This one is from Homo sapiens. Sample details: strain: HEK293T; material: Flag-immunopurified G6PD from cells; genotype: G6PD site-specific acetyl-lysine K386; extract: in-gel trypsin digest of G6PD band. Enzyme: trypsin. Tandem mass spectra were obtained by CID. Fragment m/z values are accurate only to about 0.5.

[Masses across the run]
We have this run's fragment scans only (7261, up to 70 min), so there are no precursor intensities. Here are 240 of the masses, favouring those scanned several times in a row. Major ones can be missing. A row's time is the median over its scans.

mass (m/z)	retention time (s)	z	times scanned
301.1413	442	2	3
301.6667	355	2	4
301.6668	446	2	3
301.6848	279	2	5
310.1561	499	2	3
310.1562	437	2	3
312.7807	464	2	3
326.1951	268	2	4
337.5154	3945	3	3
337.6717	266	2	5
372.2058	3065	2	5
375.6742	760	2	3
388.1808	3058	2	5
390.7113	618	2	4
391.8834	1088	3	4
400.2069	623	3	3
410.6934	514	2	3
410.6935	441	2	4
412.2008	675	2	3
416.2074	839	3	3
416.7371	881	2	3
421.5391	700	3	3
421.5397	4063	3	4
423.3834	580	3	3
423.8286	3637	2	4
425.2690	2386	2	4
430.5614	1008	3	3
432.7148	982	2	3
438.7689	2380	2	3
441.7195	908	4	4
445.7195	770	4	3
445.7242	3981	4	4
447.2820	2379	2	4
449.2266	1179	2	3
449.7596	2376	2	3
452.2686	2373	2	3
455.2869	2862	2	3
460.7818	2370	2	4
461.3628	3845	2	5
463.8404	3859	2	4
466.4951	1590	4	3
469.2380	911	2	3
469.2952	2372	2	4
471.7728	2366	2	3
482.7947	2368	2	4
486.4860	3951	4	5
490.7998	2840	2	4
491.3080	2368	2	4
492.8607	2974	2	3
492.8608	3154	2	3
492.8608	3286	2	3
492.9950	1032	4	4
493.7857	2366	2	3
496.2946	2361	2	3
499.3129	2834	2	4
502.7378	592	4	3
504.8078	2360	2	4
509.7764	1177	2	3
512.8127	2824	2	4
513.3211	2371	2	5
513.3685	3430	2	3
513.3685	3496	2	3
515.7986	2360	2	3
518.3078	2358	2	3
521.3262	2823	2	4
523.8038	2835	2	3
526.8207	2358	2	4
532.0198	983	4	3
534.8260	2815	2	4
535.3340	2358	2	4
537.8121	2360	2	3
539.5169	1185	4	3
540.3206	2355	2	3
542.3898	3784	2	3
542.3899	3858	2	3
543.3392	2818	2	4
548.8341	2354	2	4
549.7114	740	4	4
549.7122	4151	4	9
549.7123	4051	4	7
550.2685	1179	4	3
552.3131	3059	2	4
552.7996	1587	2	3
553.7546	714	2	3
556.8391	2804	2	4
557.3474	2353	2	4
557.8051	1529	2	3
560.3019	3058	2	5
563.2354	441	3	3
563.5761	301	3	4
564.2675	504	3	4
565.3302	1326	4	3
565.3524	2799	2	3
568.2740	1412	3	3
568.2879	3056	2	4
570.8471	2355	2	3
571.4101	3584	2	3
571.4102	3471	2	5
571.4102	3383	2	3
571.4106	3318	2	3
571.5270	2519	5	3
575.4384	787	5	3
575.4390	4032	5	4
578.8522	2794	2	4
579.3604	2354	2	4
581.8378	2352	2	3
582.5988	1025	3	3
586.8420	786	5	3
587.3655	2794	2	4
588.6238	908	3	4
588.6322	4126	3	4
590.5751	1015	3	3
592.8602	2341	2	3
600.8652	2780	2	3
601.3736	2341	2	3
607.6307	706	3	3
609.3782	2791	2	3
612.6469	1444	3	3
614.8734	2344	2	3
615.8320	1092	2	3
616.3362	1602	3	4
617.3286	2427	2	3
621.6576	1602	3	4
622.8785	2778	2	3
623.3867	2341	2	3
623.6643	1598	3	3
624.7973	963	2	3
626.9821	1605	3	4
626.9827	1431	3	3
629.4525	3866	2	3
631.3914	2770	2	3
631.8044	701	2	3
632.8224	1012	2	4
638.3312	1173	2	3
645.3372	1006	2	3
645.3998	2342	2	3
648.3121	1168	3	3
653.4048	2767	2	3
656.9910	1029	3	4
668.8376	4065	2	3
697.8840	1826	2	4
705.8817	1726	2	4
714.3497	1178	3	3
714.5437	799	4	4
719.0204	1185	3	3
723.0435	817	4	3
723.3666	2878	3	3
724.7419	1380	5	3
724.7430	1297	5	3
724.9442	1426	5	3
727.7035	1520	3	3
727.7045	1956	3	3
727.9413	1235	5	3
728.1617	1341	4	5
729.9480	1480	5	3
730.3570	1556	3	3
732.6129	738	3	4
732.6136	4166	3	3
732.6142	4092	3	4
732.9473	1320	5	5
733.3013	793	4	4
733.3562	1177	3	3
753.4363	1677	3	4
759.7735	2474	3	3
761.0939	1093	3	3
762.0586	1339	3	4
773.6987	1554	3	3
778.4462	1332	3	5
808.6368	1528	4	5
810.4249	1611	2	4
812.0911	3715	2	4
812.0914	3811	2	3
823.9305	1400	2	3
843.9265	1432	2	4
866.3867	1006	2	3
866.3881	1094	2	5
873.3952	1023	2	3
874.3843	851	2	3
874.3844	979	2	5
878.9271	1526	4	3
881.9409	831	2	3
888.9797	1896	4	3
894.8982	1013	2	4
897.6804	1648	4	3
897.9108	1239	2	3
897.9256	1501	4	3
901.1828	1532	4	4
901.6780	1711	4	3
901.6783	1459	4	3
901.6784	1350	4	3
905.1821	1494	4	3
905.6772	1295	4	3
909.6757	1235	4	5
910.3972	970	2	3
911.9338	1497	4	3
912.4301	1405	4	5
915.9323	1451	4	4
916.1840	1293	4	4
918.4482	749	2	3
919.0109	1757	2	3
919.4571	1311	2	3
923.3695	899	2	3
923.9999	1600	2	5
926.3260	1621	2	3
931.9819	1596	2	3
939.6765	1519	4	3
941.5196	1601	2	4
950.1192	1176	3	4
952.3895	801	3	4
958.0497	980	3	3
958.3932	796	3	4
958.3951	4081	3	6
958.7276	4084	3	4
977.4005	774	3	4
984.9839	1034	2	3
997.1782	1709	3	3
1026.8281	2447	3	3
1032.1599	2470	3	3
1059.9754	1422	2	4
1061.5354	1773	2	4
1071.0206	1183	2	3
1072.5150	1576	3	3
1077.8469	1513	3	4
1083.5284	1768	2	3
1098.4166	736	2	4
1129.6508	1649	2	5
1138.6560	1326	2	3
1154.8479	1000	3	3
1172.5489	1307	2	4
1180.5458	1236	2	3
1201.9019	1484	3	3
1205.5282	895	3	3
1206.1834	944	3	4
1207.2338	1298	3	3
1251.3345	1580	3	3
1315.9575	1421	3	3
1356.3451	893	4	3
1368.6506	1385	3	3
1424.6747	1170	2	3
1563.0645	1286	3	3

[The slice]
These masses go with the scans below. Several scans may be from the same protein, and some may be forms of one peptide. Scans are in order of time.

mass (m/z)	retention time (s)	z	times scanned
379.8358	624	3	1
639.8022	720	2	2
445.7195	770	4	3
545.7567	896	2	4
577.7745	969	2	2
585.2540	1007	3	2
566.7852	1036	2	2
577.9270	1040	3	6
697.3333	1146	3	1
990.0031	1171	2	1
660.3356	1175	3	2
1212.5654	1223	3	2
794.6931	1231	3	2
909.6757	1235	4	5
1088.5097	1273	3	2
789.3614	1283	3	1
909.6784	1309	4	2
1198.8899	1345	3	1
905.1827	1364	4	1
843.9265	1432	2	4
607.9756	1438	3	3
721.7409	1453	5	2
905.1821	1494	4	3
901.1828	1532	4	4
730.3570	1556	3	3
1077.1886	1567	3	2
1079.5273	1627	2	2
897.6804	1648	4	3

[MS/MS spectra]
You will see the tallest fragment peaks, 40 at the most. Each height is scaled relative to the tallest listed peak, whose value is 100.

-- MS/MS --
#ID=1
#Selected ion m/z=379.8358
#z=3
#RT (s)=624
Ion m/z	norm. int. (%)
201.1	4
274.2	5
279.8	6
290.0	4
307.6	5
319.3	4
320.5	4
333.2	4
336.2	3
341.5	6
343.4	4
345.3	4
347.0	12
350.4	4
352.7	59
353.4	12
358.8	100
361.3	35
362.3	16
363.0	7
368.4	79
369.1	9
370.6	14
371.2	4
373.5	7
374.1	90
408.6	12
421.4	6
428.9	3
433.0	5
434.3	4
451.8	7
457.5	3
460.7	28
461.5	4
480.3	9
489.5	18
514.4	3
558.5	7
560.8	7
Best match: C[Carbamidomethyl]GSQM[Oxidation]HFVR, very strong, 99%
Peak labels:
y2: 274.2
y3: 421.4
y4^2+: 279.8
y5^2+: 353.4
y7^2+: 460.7
y8^2+: 489.5
y8-H2O^2+: 480.3
precursor-H2O^3+: 374.1

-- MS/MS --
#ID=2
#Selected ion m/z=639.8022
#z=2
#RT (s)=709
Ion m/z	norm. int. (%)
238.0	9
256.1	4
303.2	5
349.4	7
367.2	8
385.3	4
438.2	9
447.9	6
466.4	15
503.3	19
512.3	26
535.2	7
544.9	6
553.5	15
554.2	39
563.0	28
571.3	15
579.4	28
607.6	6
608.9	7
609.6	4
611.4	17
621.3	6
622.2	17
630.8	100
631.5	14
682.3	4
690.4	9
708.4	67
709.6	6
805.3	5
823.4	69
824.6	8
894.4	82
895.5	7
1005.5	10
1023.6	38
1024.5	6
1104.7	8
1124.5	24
Best match: GPTEADELM[Dioxidation]KR, strong, 90%
Peak labels:
y2: 303.2
y3: 466.4
y4: 579.4
y5: 708.4
y6: 823.4
y7: 894.4
y7^2+: 447.9
y8: 1023.6
y8^2+: 512.3
y9: 1124.5
y9^2+: 563.0
y10^2+: 611.4
b3: 256.1
b4: 385.3
b6: 571.3
b10: 1104.7
y5-H2O: 690.4
y6-H2O: 805.3
y8-H2O: 1005.5
y8-H2O^2+: 503.3
b3-H2O: 238.0
b4-H2O: 367.2
b5-H2O: 438.2
b7-H2O: 682.3
precursor-H2O^2+: 630.8
y6 isotope: 824.6
y7 isotope: 895.5
y8 isotope: 1024.5

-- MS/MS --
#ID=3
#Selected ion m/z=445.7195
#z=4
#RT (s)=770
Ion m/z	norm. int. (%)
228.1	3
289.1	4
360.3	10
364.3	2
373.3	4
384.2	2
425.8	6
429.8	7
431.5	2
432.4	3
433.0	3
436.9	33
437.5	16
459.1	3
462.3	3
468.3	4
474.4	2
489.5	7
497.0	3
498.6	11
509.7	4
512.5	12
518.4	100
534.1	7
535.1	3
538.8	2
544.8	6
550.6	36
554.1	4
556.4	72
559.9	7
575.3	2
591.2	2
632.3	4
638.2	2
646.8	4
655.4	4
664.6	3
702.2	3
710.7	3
Best match: LNSHM[Oxidation]N[Deamidated]ALHLGSQANR, strong, 85%; LN[Deamidated]SHM[Oxidation]NALHLGSQANR, very weak, 5%
Peak labels for the first candidate:
y2: 289.1
y3: 360.3
y5: 575.3
y6: 632.3
y9^2+: 498.6
y15^3+: 556.4
b2: 228.1
y14-H2O^3+: 512.5
b9^2+ or y14^3+: 518.4

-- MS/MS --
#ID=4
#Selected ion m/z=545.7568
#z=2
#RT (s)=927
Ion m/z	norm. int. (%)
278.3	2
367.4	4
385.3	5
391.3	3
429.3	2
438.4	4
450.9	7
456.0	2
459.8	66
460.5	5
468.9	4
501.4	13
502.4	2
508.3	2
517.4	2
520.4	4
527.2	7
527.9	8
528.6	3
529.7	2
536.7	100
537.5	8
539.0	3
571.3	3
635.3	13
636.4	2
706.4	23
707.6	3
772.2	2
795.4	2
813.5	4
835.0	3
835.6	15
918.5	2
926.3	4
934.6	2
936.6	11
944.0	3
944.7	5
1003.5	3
Compared with scan 2, the neutral mass is about 188.09 Da lighter. Shared peaks include that scan's b4 and b6. Moved by the same mass: scan 2's y3 to 278.3 (y2 here), y4 to 391.3 (y3 here), y5 to 520.4 (y4 here), y6 to 635.3 (y5 here), y7 to 706.4 (y6 here).
Best match: GPTEADELMK, very strong, 99%
Peak labels:
y2: 278.3
y3: 391.3
y4: 520.4
y5: 635.3
y6: 706.4
y7: 835.6
y8: 936.6
y8^2+: 468.9
y9^2+: 517.4
b4: 385.3
b6: 571.3
b8: 813.5
y8-H2O: 918.5
y8-H2O^2+: 459.8
b4-H2O: 367.4
b5-H2O: 438.4
b8-H2O: 795.4
b9-H2O: 926.3
precursor-H2O^2+: 536.7
y5 isotope: 636.4
y6 isotope: 707.6

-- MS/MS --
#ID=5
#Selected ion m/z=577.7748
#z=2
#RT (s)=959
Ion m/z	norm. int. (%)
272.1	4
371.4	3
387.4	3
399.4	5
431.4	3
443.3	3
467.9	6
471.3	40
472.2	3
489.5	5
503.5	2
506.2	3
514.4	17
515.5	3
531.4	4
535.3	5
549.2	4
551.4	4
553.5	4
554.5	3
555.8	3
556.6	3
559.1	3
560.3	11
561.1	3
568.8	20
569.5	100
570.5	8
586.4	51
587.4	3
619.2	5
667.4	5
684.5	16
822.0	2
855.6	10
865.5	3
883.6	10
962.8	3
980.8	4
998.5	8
Best match: GYLDDPTVPR + a sodium ion in place of a proton (+21.982 Da) (site open), strong, 90%
Peak labels:
y3: 371.4
y5: 569.5
y6: 684.5
y8^2+: 467.9
b4: 471.3
b5: 586.4
b8: 883.6
y5-H2O: 551.4
b8-H2O: 865.5
a4: 443.3
a8: 855.6
precursor-H2O^2+: 568.8
b4 isotope: 472.2
y5 isotope: 570.5
b5 isotope: 587.4

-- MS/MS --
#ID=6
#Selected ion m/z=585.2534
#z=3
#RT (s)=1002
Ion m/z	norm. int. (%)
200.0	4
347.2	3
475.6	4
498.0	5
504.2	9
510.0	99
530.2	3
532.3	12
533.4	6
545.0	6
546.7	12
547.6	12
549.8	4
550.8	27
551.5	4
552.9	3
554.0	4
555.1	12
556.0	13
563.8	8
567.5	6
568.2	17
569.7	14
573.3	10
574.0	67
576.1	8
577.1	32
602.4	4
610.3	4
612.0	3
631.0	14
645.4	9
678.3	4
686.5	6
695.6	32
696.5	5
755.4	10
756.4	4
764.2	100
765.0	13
Best match: NIHESC[Carbamidomethyl]MSQIGWNR and a sodium ion in place of a proton (+21.982 Da), position not fixed by the fragments, weak, 40%
Peak labels:
y4: 532.3
y5: 645.4
y11^2+: 695.6
y12^2+: 764.2
y12^3+: 510.0
y13^3+: 547.6
b9^2+: 555.1
b10^2+: 612.0
b3-H2O: 347.2
y6-H2O or y12-NH3^2+: 755.4

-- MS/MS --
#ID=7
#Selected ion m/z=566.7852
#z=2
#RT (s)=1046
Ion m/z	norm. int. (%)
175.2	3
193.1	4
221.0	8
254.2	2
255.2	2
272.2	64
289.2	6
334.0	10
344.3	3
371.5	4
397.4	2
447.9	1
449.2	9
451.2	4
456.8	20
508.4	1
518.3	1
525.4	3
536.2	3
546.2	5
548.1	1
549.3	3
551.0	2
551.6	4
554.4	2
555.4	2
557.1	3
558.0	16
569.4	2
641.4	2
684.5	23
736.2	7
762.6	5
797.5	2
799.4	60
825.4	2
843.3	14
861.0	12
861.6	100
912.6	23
Compared with scan 5, the neutral mass is about 21.98 Da lighter. Shared peaks include that scan's y3 and y6. Shifted by that mass, divided by the ion's charge: that scan's b4 to 449.2, b8 to 861.6, y8^2+ to 456.8.
Best match: GYLDDPTVPR, very strong, 99%
Peak labels:
y1: 175.2
y2: 272.2
y3: 371.5
y6: 684.5
y7: 799.4
y8: 912.6
y8^2+: 456.8
b2: 221.0
b3: 334.0
b4: 449.2
b7: 762.6
b8: 861.6
y2-NH3: 255.2
b5-H2O: 546.2
b8-H2O: 843.3
a2: 193.1
a5: 536.2
precursor-H2O^2+: 558.0

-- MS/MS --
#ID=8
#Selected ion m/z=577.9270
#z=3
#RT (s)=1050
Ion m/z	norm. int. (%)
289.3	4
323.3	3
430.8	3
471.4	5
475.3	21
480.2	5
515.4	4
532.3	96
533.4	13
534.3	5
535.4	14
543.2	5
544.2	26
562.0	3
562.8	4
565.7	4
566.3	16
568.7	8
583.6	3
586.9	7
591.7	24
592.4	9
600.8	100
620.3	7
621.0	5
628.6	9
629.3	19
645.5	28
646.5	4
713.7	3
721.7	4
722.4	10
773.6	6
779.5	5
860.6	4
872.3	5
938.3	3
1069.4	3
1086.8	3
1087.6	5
Best match: NIHESC[Carbamidomethyl]MSQIGWNR, very strong, 99%
Peak labels:
y2: 289.3
y3: 475.3
y4: 532.3
y5: 645.5
y5^2+: 323.3
y6: 773.6
y7: 860.6
y7^2+: 430.8
b7: 872.3
b9: 1087.6
b9^2+: 544.2
b10^2+: 600.8
b11^2+: 629.3
b12^2+: 722.4
b13^2+: 779.5
y4-NH3: 515.4
b9-H2O^2+: 535.4
b10-H2O^2+: 591.7
y4 isotope: 533.4
y5 isotope: 646.5

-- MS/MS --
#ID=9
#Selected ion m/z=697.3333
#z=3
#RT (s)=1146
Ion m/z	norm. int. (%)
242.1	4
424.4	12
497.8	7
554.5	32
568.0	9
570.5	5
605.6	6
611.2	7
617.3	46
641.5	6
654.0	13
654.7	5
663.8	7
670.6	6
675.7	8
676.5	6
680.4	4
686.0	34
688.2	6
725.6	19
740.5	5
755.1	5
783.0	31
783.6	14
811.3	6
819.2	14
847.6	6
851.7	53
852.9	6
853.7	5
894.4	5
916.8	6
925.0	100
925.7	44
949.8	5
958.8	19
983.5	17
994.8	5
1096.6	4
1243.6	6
Best match: LQFHDVAGDIFHQQC[Trioxidation]KR, strong, 85%
Peak labels:
y6: 847.6
y6^2+: 424.4
y8^2+: 554.5
y11^2+: 675.7
y12^2+: 725.6
y13^2+: 783.0
y14^2+: 851.7
y14^3+: 568.0
y15^2+: 925.0
y15^3+: 617.3
b2: 242.1
b5: 641.5
b6: 740.5
b7: 811.3
b9: 983.5
b10: 1096.6
b11: 1243.6
b13^2+: 755.1
b14^2+: 819.2
b15^2+: 894.4
b16^2+: 958.8

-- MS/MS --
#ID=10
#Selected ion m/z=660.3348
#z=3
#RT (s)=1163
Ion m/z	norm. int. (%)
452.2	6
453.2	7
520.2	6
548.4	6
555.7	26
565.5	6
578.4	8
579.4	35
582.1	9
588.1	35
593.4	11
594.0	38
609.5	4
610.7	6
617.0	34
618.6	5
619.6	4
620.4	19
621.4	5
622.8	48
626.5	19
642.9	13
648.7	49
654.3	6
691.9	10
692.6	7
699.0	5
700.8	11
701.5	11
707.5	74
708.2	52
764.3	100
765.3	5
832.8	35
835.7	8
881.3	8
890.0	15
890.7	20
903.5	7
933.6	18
Best match: LSN[Deamidated]HISSLFREDQIYR, moderate, 65%; LSNHISSLFREDQ[Deamidated]IYR, very weak, 10%
Peak labels for the first candidate:
y4: 579.4
y9^2+: 620.4
y11^2+: 707.5
y12^2+: 764.3
y13^2+: 832.8
y14^2+: 890.0
y14^3+: 594.0
y15^2+: 933.6
y15^3+: 622.8
b4: 453.2
b12^2+: 700.8
b12-H2O^2+: 691.9

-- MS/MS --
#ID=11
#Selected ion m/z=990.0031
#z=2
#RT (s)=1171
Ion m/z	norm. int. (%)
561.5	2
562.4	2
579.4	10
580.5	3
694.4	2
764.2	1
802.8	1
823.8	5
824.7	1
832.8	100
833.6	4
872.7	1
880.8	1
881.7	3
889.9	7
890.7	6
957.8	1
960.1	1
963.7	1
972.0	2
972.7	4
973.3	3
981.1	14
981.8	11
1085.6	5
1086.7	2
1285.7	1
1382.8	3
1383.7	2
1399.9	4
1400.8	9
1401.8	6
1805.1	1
Best match: LSN[Deamidated]HISSLFREDQIYR, moderate, 75%
Peak labels:
y4: 579.4
y5: 694.4
y13^2+: 832.8
y14^2+: 889.9
b11: 1285.7
b12: 1400.8
y4-NH3: 562.4
b12-H2O: 1382.8
a9: 972.7
precursor-H2O^2+: 981.1
y4 isotope: 580.5
b12 isotope: 1401.8

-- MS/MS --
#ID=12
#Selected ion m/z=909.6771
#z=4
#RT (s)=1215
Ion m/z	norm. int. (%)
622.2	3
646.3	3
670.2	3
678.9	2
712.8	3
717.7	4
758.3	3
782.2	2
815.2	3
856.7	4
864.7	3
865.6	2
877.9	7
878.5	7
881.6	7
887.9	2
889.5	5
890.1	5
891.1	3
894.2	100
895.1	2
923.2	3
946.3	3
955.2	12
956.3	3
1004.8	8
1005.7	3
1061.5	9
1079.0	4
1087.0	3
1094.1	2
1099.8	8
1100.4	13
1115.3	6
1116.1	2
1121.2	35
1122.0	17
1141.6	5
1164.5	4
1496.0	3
Best match: DVMQNHLLQM[Dioxidation]LC[Carbamidomethyl]LVAM[Oxidation]EKPASTNSDDVRDEK, very weak, 20%; DVM[Dioxidation]QNHLLQMLC[Carbamidomethyl]LVAM[Oxidation]EKPASTNSDDVRDEK, very weak, 15%
Peak labels for the first candidate:
y5: 646.3
y17^2+: 955.2
b29^3+: 1121.2
b9-H2O or y19^2+: 1061.5

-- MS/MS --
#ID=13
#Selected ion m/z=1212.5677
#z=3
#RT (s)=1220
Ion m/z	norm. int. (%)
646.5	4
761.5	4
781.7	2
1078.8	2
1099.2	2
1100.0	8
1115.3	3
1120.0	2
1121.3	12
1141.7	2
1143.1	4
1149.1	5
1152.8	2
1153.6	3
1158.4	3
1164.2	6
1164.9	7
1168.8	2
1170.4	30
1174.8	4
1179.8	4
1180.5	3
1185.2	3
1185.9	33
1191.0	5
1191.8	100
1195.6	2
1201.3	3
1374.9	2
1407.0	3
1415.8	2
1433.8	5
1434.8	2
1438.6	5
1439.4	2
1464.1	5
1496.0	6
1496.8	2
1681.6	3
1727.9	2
Best match: DVMQNHLLQM[Dioxidation]LC[Carbamidomethyl]LVAM[Oxidation]EKPASTNSDDVRDEK, very weak, 15%; DVM[Dioxidation]QNHLLQMLC[Carbamidomethyl]LVAM[Oxidation]EKPASTNSDDVRDEK, very weak, 15%; DVM[Dioxidation]QNHLLQM[Oxidation]LC[Carbamidomethyl]LVAMEKPASTNSDDVRDEK, very weak, 5%
Peak labels for the first candidate:
y5: 646.5
y6: 761.5
y13: 1433.8
b14: 1727.9
b20^2+: 1185.9
b26^2+: 1496.0
b29^3+: 1121.3
y13 isotope: 1434.8

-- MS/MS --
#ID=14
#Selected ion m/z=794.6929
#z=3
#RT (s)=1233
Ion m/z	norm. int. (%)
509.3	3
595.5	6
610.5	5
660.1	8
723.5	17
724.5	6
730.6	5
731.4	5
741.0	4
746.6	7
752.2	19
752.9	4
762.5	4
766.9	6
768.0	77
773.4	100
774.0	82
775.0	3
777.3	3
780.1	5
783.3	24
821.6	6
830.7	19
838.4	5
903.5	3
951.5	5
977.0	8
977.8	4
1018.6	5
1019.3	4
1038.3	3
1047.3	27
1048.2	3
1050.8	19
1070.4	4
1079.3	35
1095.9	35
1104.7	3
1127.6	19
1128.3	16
Best match: KPGM[Oxidation]FFNPEESELDLTYGNR and a sodium ion in place of a proton (+21.982 Da), position not fixed by the fragments, strong, 85%; KP[Oxidation]GMFFNPEESELDLTYGNR plus a sodium ion in place of a proton (+21.982 Da), site not determined, very weak, 5%
Peak labels for the first candidate:
y4: 509.3
y5: 610.5
y6: 723.5
y8: 951.5
y10^2+: 595.5
y11^2+: 660.1
y15^2+: 903.5
y16^2+: 977.0
y17^2+: 1050.8
y18^2+: 1079.3
y19^2+: 1127.6
b14^2+: 830.7
b17^2+: 1019.3
b19^2+: 1104.7
b18^2+ or b9-NH3: 1047.3
b19-H2O^2+ or b19-NH3^2+: 1095.9

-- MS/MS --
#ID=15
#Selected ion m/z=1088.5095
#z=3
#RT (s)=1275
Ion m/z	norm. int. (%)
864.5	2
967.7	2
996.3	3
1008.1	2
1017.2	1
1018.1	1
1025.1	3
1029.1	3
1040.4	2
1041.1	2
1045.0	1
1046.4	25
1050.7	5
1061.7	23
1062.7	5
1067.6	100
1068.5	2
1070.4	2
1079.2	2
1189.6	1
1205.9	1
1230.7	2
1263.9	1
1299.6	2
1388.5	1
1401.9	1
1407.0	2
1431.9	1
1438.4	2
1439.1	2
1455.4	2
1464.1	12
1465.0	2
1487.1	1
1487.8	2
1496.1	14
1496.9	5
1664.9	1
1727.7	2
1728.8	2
Best match: DVMQNHLLQM[Dioxidation]LC[Carbamidomethyl]LVAM[Oxidation]EKPASTNSDDVR, very weak, 20%; DVM[Oxidation]QNHLLQM[Dioxidation]LC[Carbamidomethyl]LVAMEKPASTNSDDVR, very weak, 10%; DVM[Dioxidation]QNHLLQMLC[Carbamidomethyl]LVAM[Oxidation]EKPASTNSDDVR, very weak, 10%
Peak labels for the first candidate:
b26^2+: 1496.1
b17-H2O^2+: 1029.1
y10 or b9-H2O: 1061.7

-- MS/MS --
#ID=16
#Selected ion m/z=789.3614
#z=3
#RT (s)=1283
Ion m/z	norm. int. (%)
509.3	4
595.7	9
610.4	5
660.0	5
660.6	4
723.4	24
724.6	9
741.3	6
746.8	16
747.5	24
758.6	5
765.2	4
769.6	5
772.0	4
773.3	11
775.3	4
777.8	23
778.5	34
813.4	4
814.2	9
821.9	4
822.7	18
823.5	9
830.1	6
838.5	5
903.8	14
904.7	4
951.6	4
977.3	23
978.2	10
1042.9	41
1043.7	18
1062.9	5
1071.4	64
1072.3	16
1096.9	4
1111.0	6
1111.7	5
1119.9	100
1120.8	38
Against scan 14, the neutral mass is about 15.99 Da lighter. Recurring here: that scan's y4, y5, y6, y8, y11^2+, y15^2+ and y16^2+. Moved by the same mass, divided by the ion's charge: scan 14's b14^2+ to 822.7, b19^2+ to 1096.9, y17^2+ to 1042.9, y18^2+ to 1071.4, y19^2+ to 1119.9.
Best match: KPGMFFNPEESELDLTYGNR with a sodium ion in place of a proton (+21.982 Da); the site is not settled, strong, 90%
Peak labels:
y4: 509.3
y5: 610.4
y6: 723.4
y7: 838.5
y8: 951.6
y11^2+: 660.0
y13^2+: 773.3
y14^2+: 830.1
y15^2+: 903.8
y16^2+: 977.3
y17^2+: 1042.9
y18^2+: 1071.4
y19^2+: 1119.9
b13^2+: 765.2
b14^2+: 822.7
b19^2+: 1096.9

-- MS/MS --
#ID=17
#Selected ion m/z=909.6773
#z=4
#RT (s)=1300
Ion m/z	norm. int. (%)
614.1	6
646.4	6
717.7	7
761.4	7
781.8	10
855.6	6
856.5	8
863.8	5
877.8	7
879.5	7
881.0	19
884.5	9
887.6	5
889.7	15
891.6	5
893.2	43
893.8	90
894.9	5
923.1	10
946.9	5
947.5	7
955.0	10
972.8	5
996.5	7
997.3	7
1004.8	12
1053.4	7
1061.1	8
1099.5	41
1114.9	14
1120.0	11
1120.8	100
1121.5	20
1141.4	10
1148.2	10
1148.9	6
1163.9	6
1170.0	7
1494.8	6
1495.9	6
Best match: DVM[Dioxidation]QNHLLQM[Oxidation]LC[Carbamidomethyl]LVAMEKPASTNSDDVRDEK, very weak, 20%; DVMQNHLLQM[Oxidation]LC[Carbamidomethyl]LVAM[Dioxidation]EKPASTNSDDVRDEK, very weak, 10%; DVM[Oxidation]QNHLLQMLC[Carbamidomethyl]LVAM[Dioxidation]EKPASTNSDDVRDEK, very weak, 5%
Peak labels for the first candidate:
y5: 646.4
y6: 761.4
y14^2+: 781.8
y17^2+: 946.9
y18^2+: 996.5
y24^3+: 923.1
b29^3+: 1120.8
y29^3+ or b19-H2O^2+: 1141.4

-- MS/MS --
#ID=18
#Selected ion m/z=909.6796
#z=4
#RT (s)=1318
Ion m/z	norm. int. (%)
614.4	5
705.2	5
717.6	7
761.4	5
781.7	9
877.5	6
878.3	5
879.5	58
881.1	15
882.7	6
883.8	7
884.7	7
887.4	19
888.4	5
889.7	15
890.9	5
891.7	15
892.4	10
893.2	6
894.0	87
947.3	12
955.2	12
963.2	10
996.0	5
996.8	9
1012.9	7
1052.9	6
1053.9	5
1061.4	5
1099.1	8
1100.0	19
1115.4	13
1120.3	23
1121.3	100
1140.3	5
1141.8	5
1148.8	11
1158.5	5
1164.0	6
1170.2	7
Best match: none found

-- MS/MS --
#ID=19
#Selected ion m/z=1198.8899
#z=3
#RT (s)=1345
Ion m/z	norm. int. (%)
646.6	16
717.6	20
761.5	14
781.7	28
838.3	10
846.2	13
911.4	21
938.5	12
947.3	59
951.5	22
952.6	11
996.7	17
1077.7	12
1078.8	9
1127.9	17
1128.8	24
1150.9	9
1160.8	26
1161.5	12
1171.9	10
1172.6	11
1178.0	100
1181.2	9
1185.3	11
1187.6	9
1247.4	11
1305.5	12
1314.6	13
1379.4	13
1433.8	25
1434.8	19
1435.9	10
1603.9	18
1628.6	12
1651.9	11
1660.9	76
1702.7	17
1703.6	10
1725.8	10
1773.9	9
Best match: DVMQNHLLQM[Oxidation]LC[Trioxidation]LVAMEKPASTNSDDVRDEK, very weak, 35%
Peak labels:
y5: 646.6
y6: 761.5
y9: 1077.7
y13: 1433.8
y13^2+: 717.6
y14^2+: 781.7
y15^2+: 846.2
y16^2+: 911.4
y17^2+: 947.3
y18^2+: 996.7
y20^2+: 1128.8
y21^2+: 1185.3
y24^2+: 1379.4
y29^3+: 1127.9
b7: 838.3
b8: 951.5
b13: 1603.9
b14: 1702.7
b15: 1773.9
y30^3+ or y10-H2O: 1160.8
b8 isotope: 952.6
y9 isotope: 1078.8
y13 isotope: 1434.8
b14 isotope: 1703.6

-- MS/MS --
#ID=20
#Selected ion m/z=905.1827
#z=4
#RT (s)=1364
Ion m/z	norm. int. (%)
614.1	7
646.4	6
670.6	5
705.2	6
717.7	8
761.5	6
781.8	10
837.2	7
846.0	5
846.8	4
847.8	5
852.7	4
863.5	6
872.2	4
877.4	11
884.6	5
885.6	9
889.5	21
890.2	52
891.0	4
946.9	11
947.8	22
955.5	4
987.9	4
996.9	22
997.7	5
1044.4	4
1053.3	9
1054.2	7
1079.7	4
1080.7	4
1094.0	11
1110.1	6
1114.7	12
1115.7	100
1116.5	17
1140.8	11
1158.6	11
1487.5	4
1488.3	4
Best match: DVMQNHLLQM[Oxidation]LC[Propionamide]LVAMEKPASTNSDDVRDEK, very weak, 25%; DVM[Oxidation]QNHLLQMLC[Propionamide]LVAMEKPASTNSDDVRDEK, very weak, 10%
Peak labels for the first candidate:
y5: 646.4
y13^2+: 717.7
y14^2+: 781.8
y15^2+: 846.0
y17^2+: 946.9
y18^2+: 996.9
y19^2+: 1053.3
b9: 1079.7
b11^2+: 670.6
b14^2+: 863.5
b16-H2O^2+: 955.5
b15-H2O^2+ or y23^3+: 890.2

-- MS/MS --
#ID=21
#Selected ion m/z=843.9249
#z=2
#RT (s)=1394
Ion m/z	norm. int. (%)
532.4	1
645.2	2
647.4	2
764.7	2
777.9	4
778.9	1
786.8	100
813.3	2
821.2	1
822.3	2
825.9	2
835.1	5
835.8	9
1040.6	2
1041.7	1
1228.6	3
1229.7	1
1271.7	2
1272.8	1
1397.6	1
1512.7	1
Best match: unidentified

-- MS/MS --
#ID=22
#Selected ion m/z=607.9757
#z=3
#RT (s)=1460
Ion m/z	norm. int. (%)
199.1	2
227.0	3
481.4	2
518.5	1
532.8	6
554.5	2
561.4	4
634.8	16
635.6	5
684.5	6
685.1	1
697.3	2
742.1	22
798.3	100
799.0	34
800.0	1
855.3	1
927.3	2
Best match: LILDVFC[Carbamidomethyl]GSQMHFVR, very strong, 99%
Peak labels:
y9^2+: 561.4
y10^2+: 634.8
y11^2+: 684.5
y12^2+: 742.1
y13^2+: 798.3
y13^3+: 532.8
b2: 227.0
b5: 554.5
a2: 199.1

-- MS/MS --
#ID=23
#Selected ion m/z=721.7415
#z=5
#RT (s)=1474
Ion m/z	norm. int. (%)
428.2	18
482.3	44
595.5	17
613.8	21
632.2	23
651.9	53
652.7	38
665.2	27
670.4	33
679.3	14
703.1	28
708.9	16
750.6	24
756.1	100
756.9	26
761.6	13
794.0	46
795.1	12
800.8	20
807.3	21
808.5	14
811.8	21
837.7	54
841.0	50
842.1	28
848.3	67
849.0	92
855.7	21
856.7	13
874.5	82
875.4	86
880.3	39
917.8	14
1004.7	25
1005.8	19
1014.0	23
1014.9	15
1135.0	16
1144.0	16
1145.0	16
Best match: no peptide assigned

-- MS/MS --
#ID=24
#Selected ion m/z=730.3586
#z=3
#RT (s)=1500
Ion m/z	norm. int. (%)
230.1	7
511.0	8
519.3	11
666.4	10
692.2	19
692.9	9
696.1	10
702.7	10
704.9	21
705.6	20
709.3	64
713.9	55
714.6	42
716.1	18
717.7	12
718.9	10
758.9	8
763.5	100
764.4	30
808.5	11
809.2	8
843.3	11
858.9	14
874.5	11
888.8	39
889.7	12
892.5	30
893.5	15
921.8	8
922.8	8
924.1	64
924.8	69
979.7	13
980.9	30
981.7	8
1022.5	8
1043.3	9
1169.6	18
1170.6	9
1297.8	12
Best match: no confident match

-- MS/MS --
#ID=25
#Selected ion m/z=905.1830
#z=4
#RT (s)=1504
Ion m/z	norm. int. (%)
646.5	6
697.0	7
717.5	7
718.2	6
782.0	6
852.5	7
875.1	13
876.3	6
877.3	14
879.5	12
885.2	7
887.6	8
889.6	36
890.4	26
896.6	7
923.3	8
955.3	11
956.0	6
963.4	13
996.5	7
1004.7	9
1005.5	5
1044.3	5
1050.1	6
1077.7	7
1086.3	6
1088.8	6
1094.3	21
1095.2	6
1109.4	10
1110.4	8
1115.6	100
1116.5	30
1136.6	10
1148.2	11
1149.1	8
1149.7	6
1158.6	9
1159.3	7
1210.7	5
Best match: DVMQNHLLQMLC[Propionamide]LVAM[Oxidation]EKPASTNSDDVRDEK, very weak, 20%; DVMQNHLLQM[Oxidation]LC[Propionamide]LVAMEKPASTNSDDVRDEK, very weak, 10%; DVM[Oxidation]QNHLLQMLC[Propionamide]LVAMEKPASTNSDDVRDEK, very weak, 5%
Peak labels for the first candidate:
y5: 646.5
y8: 963.4
y13^2+: 717.5
y18^2+: 1004.7
y20^2+: 1148.2
y23^3+: 889.6
b10: 1210.7
y17^2+ or b16-H2O^2+: 955.3

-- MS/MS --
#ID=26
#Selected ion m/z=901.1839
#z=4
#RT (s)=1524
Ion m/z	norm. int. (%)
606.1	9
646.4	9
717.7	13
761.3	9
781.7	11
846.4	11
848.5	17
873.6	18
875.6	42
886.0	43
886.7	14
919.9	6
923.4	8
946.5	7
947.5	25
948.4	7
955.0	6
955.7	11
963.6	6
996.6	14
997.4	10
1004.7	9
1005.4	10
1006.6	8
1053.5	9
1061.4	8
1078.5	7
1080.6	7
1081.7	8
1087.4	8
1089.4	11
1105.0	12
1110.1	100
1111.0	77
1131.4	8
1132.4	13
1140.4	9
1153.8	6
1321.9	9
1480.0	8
Best match: DVMQNHLLQMLC[Carbamidomethyl]LVAME[Methyl]KPASTNSDDVRDEK, very weak, 15%; D[Methyl]VMQNHLLQMLC[Carbamidomethyl]LVAMEKPASTNSDDVRDEK, very weak, 10%
Peak labels for the first candidate:
y5: 646.4
y6: 761.3
y8: 963.6
y14^2+: 781.7
y20^2+: 1140.4
b10^2+: 606.1
b14^2+: 848.5
y8-NH3: 946.5
b9-H2O: 1061.4
a8: 923.4

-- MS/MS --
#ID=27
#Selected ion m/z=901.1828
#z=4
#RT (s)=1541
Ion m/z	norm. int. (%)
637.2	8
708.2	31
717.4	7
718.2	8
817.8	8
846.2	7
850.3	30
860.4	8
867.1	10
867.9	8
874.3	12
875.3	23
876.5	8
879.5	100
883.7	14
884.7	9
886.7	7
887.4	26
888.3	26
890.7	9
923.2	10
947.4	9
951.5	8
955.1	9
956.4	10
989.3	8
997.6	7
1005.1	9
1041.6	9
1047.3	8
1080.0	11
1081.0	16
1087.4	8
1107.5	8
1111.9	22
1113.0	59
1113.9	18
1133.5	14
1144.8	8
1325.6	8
Best match: not identified

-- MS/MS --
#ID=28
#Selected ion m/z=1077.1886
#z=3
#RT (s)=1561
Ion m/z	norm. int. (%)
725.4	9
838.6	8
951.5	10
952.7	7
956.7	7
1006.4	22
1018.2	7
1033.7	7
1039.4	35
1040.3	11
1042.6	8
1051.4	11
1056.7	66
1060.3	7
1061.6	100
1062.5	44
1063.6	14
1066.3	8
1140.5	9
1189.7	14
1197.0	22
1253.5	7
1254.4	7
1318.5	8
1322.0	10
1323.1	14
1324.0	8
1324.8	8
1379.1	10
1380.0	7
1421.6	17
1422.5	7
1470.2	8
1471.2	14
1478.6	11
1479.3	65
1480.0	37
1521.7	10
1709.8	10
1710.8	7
Best match: DVMQNHLLQMLC[Propionamide]LVAMEKPASTNSDDVR, very weak, 35%
Peak labels:
y10: 1061.6
y11: 1189.7
y12: 1318.5
y20^2+: 1140.5
y21^2+: 1197.0
y22^2+: 1253.5
y23^2+: 1322.0
y24^2+: 1379.1
b6: 725.4
b7: 838.6
b8: 951.5
b14: 1709.8
b16^2+: 956.7
b25^2+: 1421.6
b26^2+: 1478.6
b8 isotope: 952.7
y10 isotope: 1062.5
b14 isotope: 1710.8

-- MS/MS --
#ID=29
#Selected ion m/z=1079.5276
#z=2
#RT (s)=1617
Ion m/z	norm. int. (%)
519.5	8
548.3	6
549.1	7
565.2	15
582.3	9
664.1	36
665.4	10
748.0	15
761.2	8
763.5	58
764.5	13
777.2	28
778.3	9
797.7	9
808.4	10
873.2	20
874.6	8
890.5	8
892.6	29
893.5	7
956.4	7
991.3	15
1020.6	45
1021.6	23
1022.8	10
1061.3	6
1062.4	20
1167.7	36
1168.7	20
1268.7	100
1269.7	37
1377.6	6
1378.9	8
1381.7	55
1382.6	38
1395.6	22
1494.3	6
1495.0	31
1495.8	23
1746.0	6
Best match: DNIAC[Trioxidation]VILTFKEPFGTEGR, strong, 85%
Peak labels:
y5: 519.5
y7: 763.5
y8: 892.6
y9: 1020.6
y10: 1167.7
y11: 1268.7
y12: 1381.7
y13: 1495.0
y13^2+: 748.0
y14^2+: 797.7
b5: 565.2
b6: 664.1
b7: 777.2
b8: 890.5
b9: 991.3
b12: 1395.6
b5-NH3: 548.3
b12-H2O: 1377.6
b12-NH3: 1378.9
y15^2+ or b8-NH3: 873.2
y7 isotope: 764.5
b7 isotope: 778.3
y8 isotope: 893.5
y9 isotope: 1021.6
y10 isotope: 1168.7
y11 isotope: 1269.7
y12 isotope: 1382.6
y13 isotope: 1495.8

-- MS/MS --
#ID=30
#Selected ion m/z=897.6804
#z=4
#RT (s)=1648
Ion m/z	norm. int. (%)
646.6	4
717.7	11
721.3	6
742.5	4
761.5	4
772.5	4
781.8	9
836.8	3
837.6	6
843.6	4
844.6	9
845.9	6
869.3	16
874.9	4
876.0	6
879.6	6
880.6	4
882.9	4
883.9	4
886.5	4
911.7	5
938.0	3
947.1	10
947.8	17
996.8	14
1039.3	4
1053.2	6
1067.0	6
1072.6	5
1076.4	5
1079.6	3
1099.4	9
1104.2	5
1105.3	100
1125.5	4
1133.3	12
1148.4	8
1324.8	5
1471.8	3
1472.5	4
Best match: DVMQNHLLQMLC[Carbamidomethyl]LVAMEKPASTNSDDVRDEK, very strong, 99%
Peak labels:
y6: 761.5
y13^2+: 717.7
y14^2+: 781.8
y15^2+: 845.9
y17^2+: 947.1
y18^2+: 996.8
y19^2+: 1053.2
y20^2+: 1133.3
b9: 1079.6
b12^2+: 742.5
b15^2+: 883.9
b26^2+: 1471.8
b29^3+: 1105.3

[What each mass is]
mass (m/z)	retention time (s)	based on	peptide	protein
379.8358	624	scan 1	C[Carbamidomethyl]GSQM[Oxidation]HFVR	G6PD
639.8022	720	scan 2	GPTEADELM[Dioxidation]KR	G6PD
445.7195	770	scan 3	LNSHM[Oxidation]N[Deamidated]ALHLGSQANR (site uncertain)	G6PD
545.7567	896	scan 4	GPTEADELMK	G6PD
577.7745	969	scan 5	GYLDDPTVPR, carrying a sodium ion in place of a proton (+21.982 Da) at an undetermined site	G6PD
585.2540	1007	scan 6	NIHESC[Carbamidomethyl]MSQIGWNR + a sodium ion in place of a proton (+21.982 Da) (site open) (only a guess)	G6PD, if the peptide is right
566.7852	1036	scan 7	GYLDDPTVPR	G6PD
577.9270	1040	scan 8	NIHESC[Carbamidomethyl]MSQIGWNR	G6PD
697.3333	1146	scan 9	LQFHDVAGDIFHQQC[Trioxidation]KR	G6PD
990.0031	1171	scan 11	LSN[Deamidated]HISSLFREDQIYR (uncertain)	G6PD, if the peptide is right
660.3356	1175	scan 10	LSN[Deamidated]HISSLFREDQIYR (uncertain)	G6PD, if the peptide is right
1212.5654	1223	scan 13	DVMQNHLLQM[Dioxidation]LC[Carbamidomethyl]LVAM[Oxidation]EKPASTNSDDVRDEK (only a guess)	G6PD, if the peptide is right
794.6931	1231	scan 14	KPGM[Oxidation]FFNPEESELDLTYGNR with a sodium ion in place of a proton (+21.982 Da) (unlocalised) (site uncertain)	G6PD
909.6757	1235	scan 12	DVMQNHLLQM[Dioxidation]LC[Carbamidomethyl]LVAM[Oxidation]EKPASTNSDDVRDEK (only a guess)	G6PD, if the peptide is right
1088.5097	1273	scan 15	DVMQNHLLQM[Dioxidation]LC[Carbamidomethyl]LVAM[Oxidation]EKPASTNSDDVR (only a guess)	G6PD, if the peptide is right
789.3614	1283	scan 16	KPGMFFNPEESELDLTYGNR and a sodium ion in place of a proton (+21.982 Da), position not fixed by the fragments	G6PD
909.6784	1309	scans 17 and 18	DVM[Dioxidation]QNHLLQM[Oxidation]LC[Carbamidomethyl]LVAMEKPASTNSDDVRDEK (only a guess)	G6PD, if the peptide is right
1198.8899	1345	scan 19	DVMQNHLLQM[Oxidation]LC[Trioxidation]LVAMEKPASTNSDDVRDEK (only a guess)	G6PD, if the peptide is right
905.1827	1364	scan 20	DVMQNHLLQM[Oxidation]LC[Propionamide]LVAMEKPASTNSDDVRDEK (only a guess)	G6PD, if the peptide is right
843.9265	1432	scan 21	unassigned	-
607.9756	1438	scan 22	LILDVFC[Carbamidomethyl]GSQMHFVR	G6PD
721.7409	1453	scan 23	unassigned	-
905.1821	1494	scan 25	DVMQNHLLQMLC[Propionamide]LVAM[Oxidation]EKPASTNSDDVRDEK (only a guess)	G6PD, if the peptide is right
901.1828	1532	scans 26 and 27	DVMQNHLLQMLC[Carbamidomethyl]LVAME[Methyl]KPASTNSDDVRDEK (only a guess)	G6PD, if the peptide is right
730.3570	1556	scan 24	unassigned	-
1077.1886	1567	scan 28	DVMQNHLLQMLC[Propionamide]LVAMEKPASTNSDDVR (only a guess)	G6PD, if the peptide is right
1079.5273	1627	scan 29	DNIAC[Trioxidation]VILTFKEPFGTEGR	G6PD
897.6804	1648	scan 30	DVMQNHLLQMLC[Carbamidomethyl]LVAMEKPASTNSDDVRDEK	G6PD

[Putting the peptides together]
- Scans 1, 2, 3, 4, 5, 7, 8, 9, 14, 16, 22, 29 and 30: 11 peptides of Glucose-6-phosphate 1-dehydrogenase (G6PD, P11413). These scans cover residues 121-136, 153-166, 228-246, 258-288, 321-330, 371-387, 408-427, 440-454 and 488-498 of its 515 residues. Scans 6, 10, 11, 12, 13, 15, 17, 19, 20, 25, 26 and 28 may belong here too.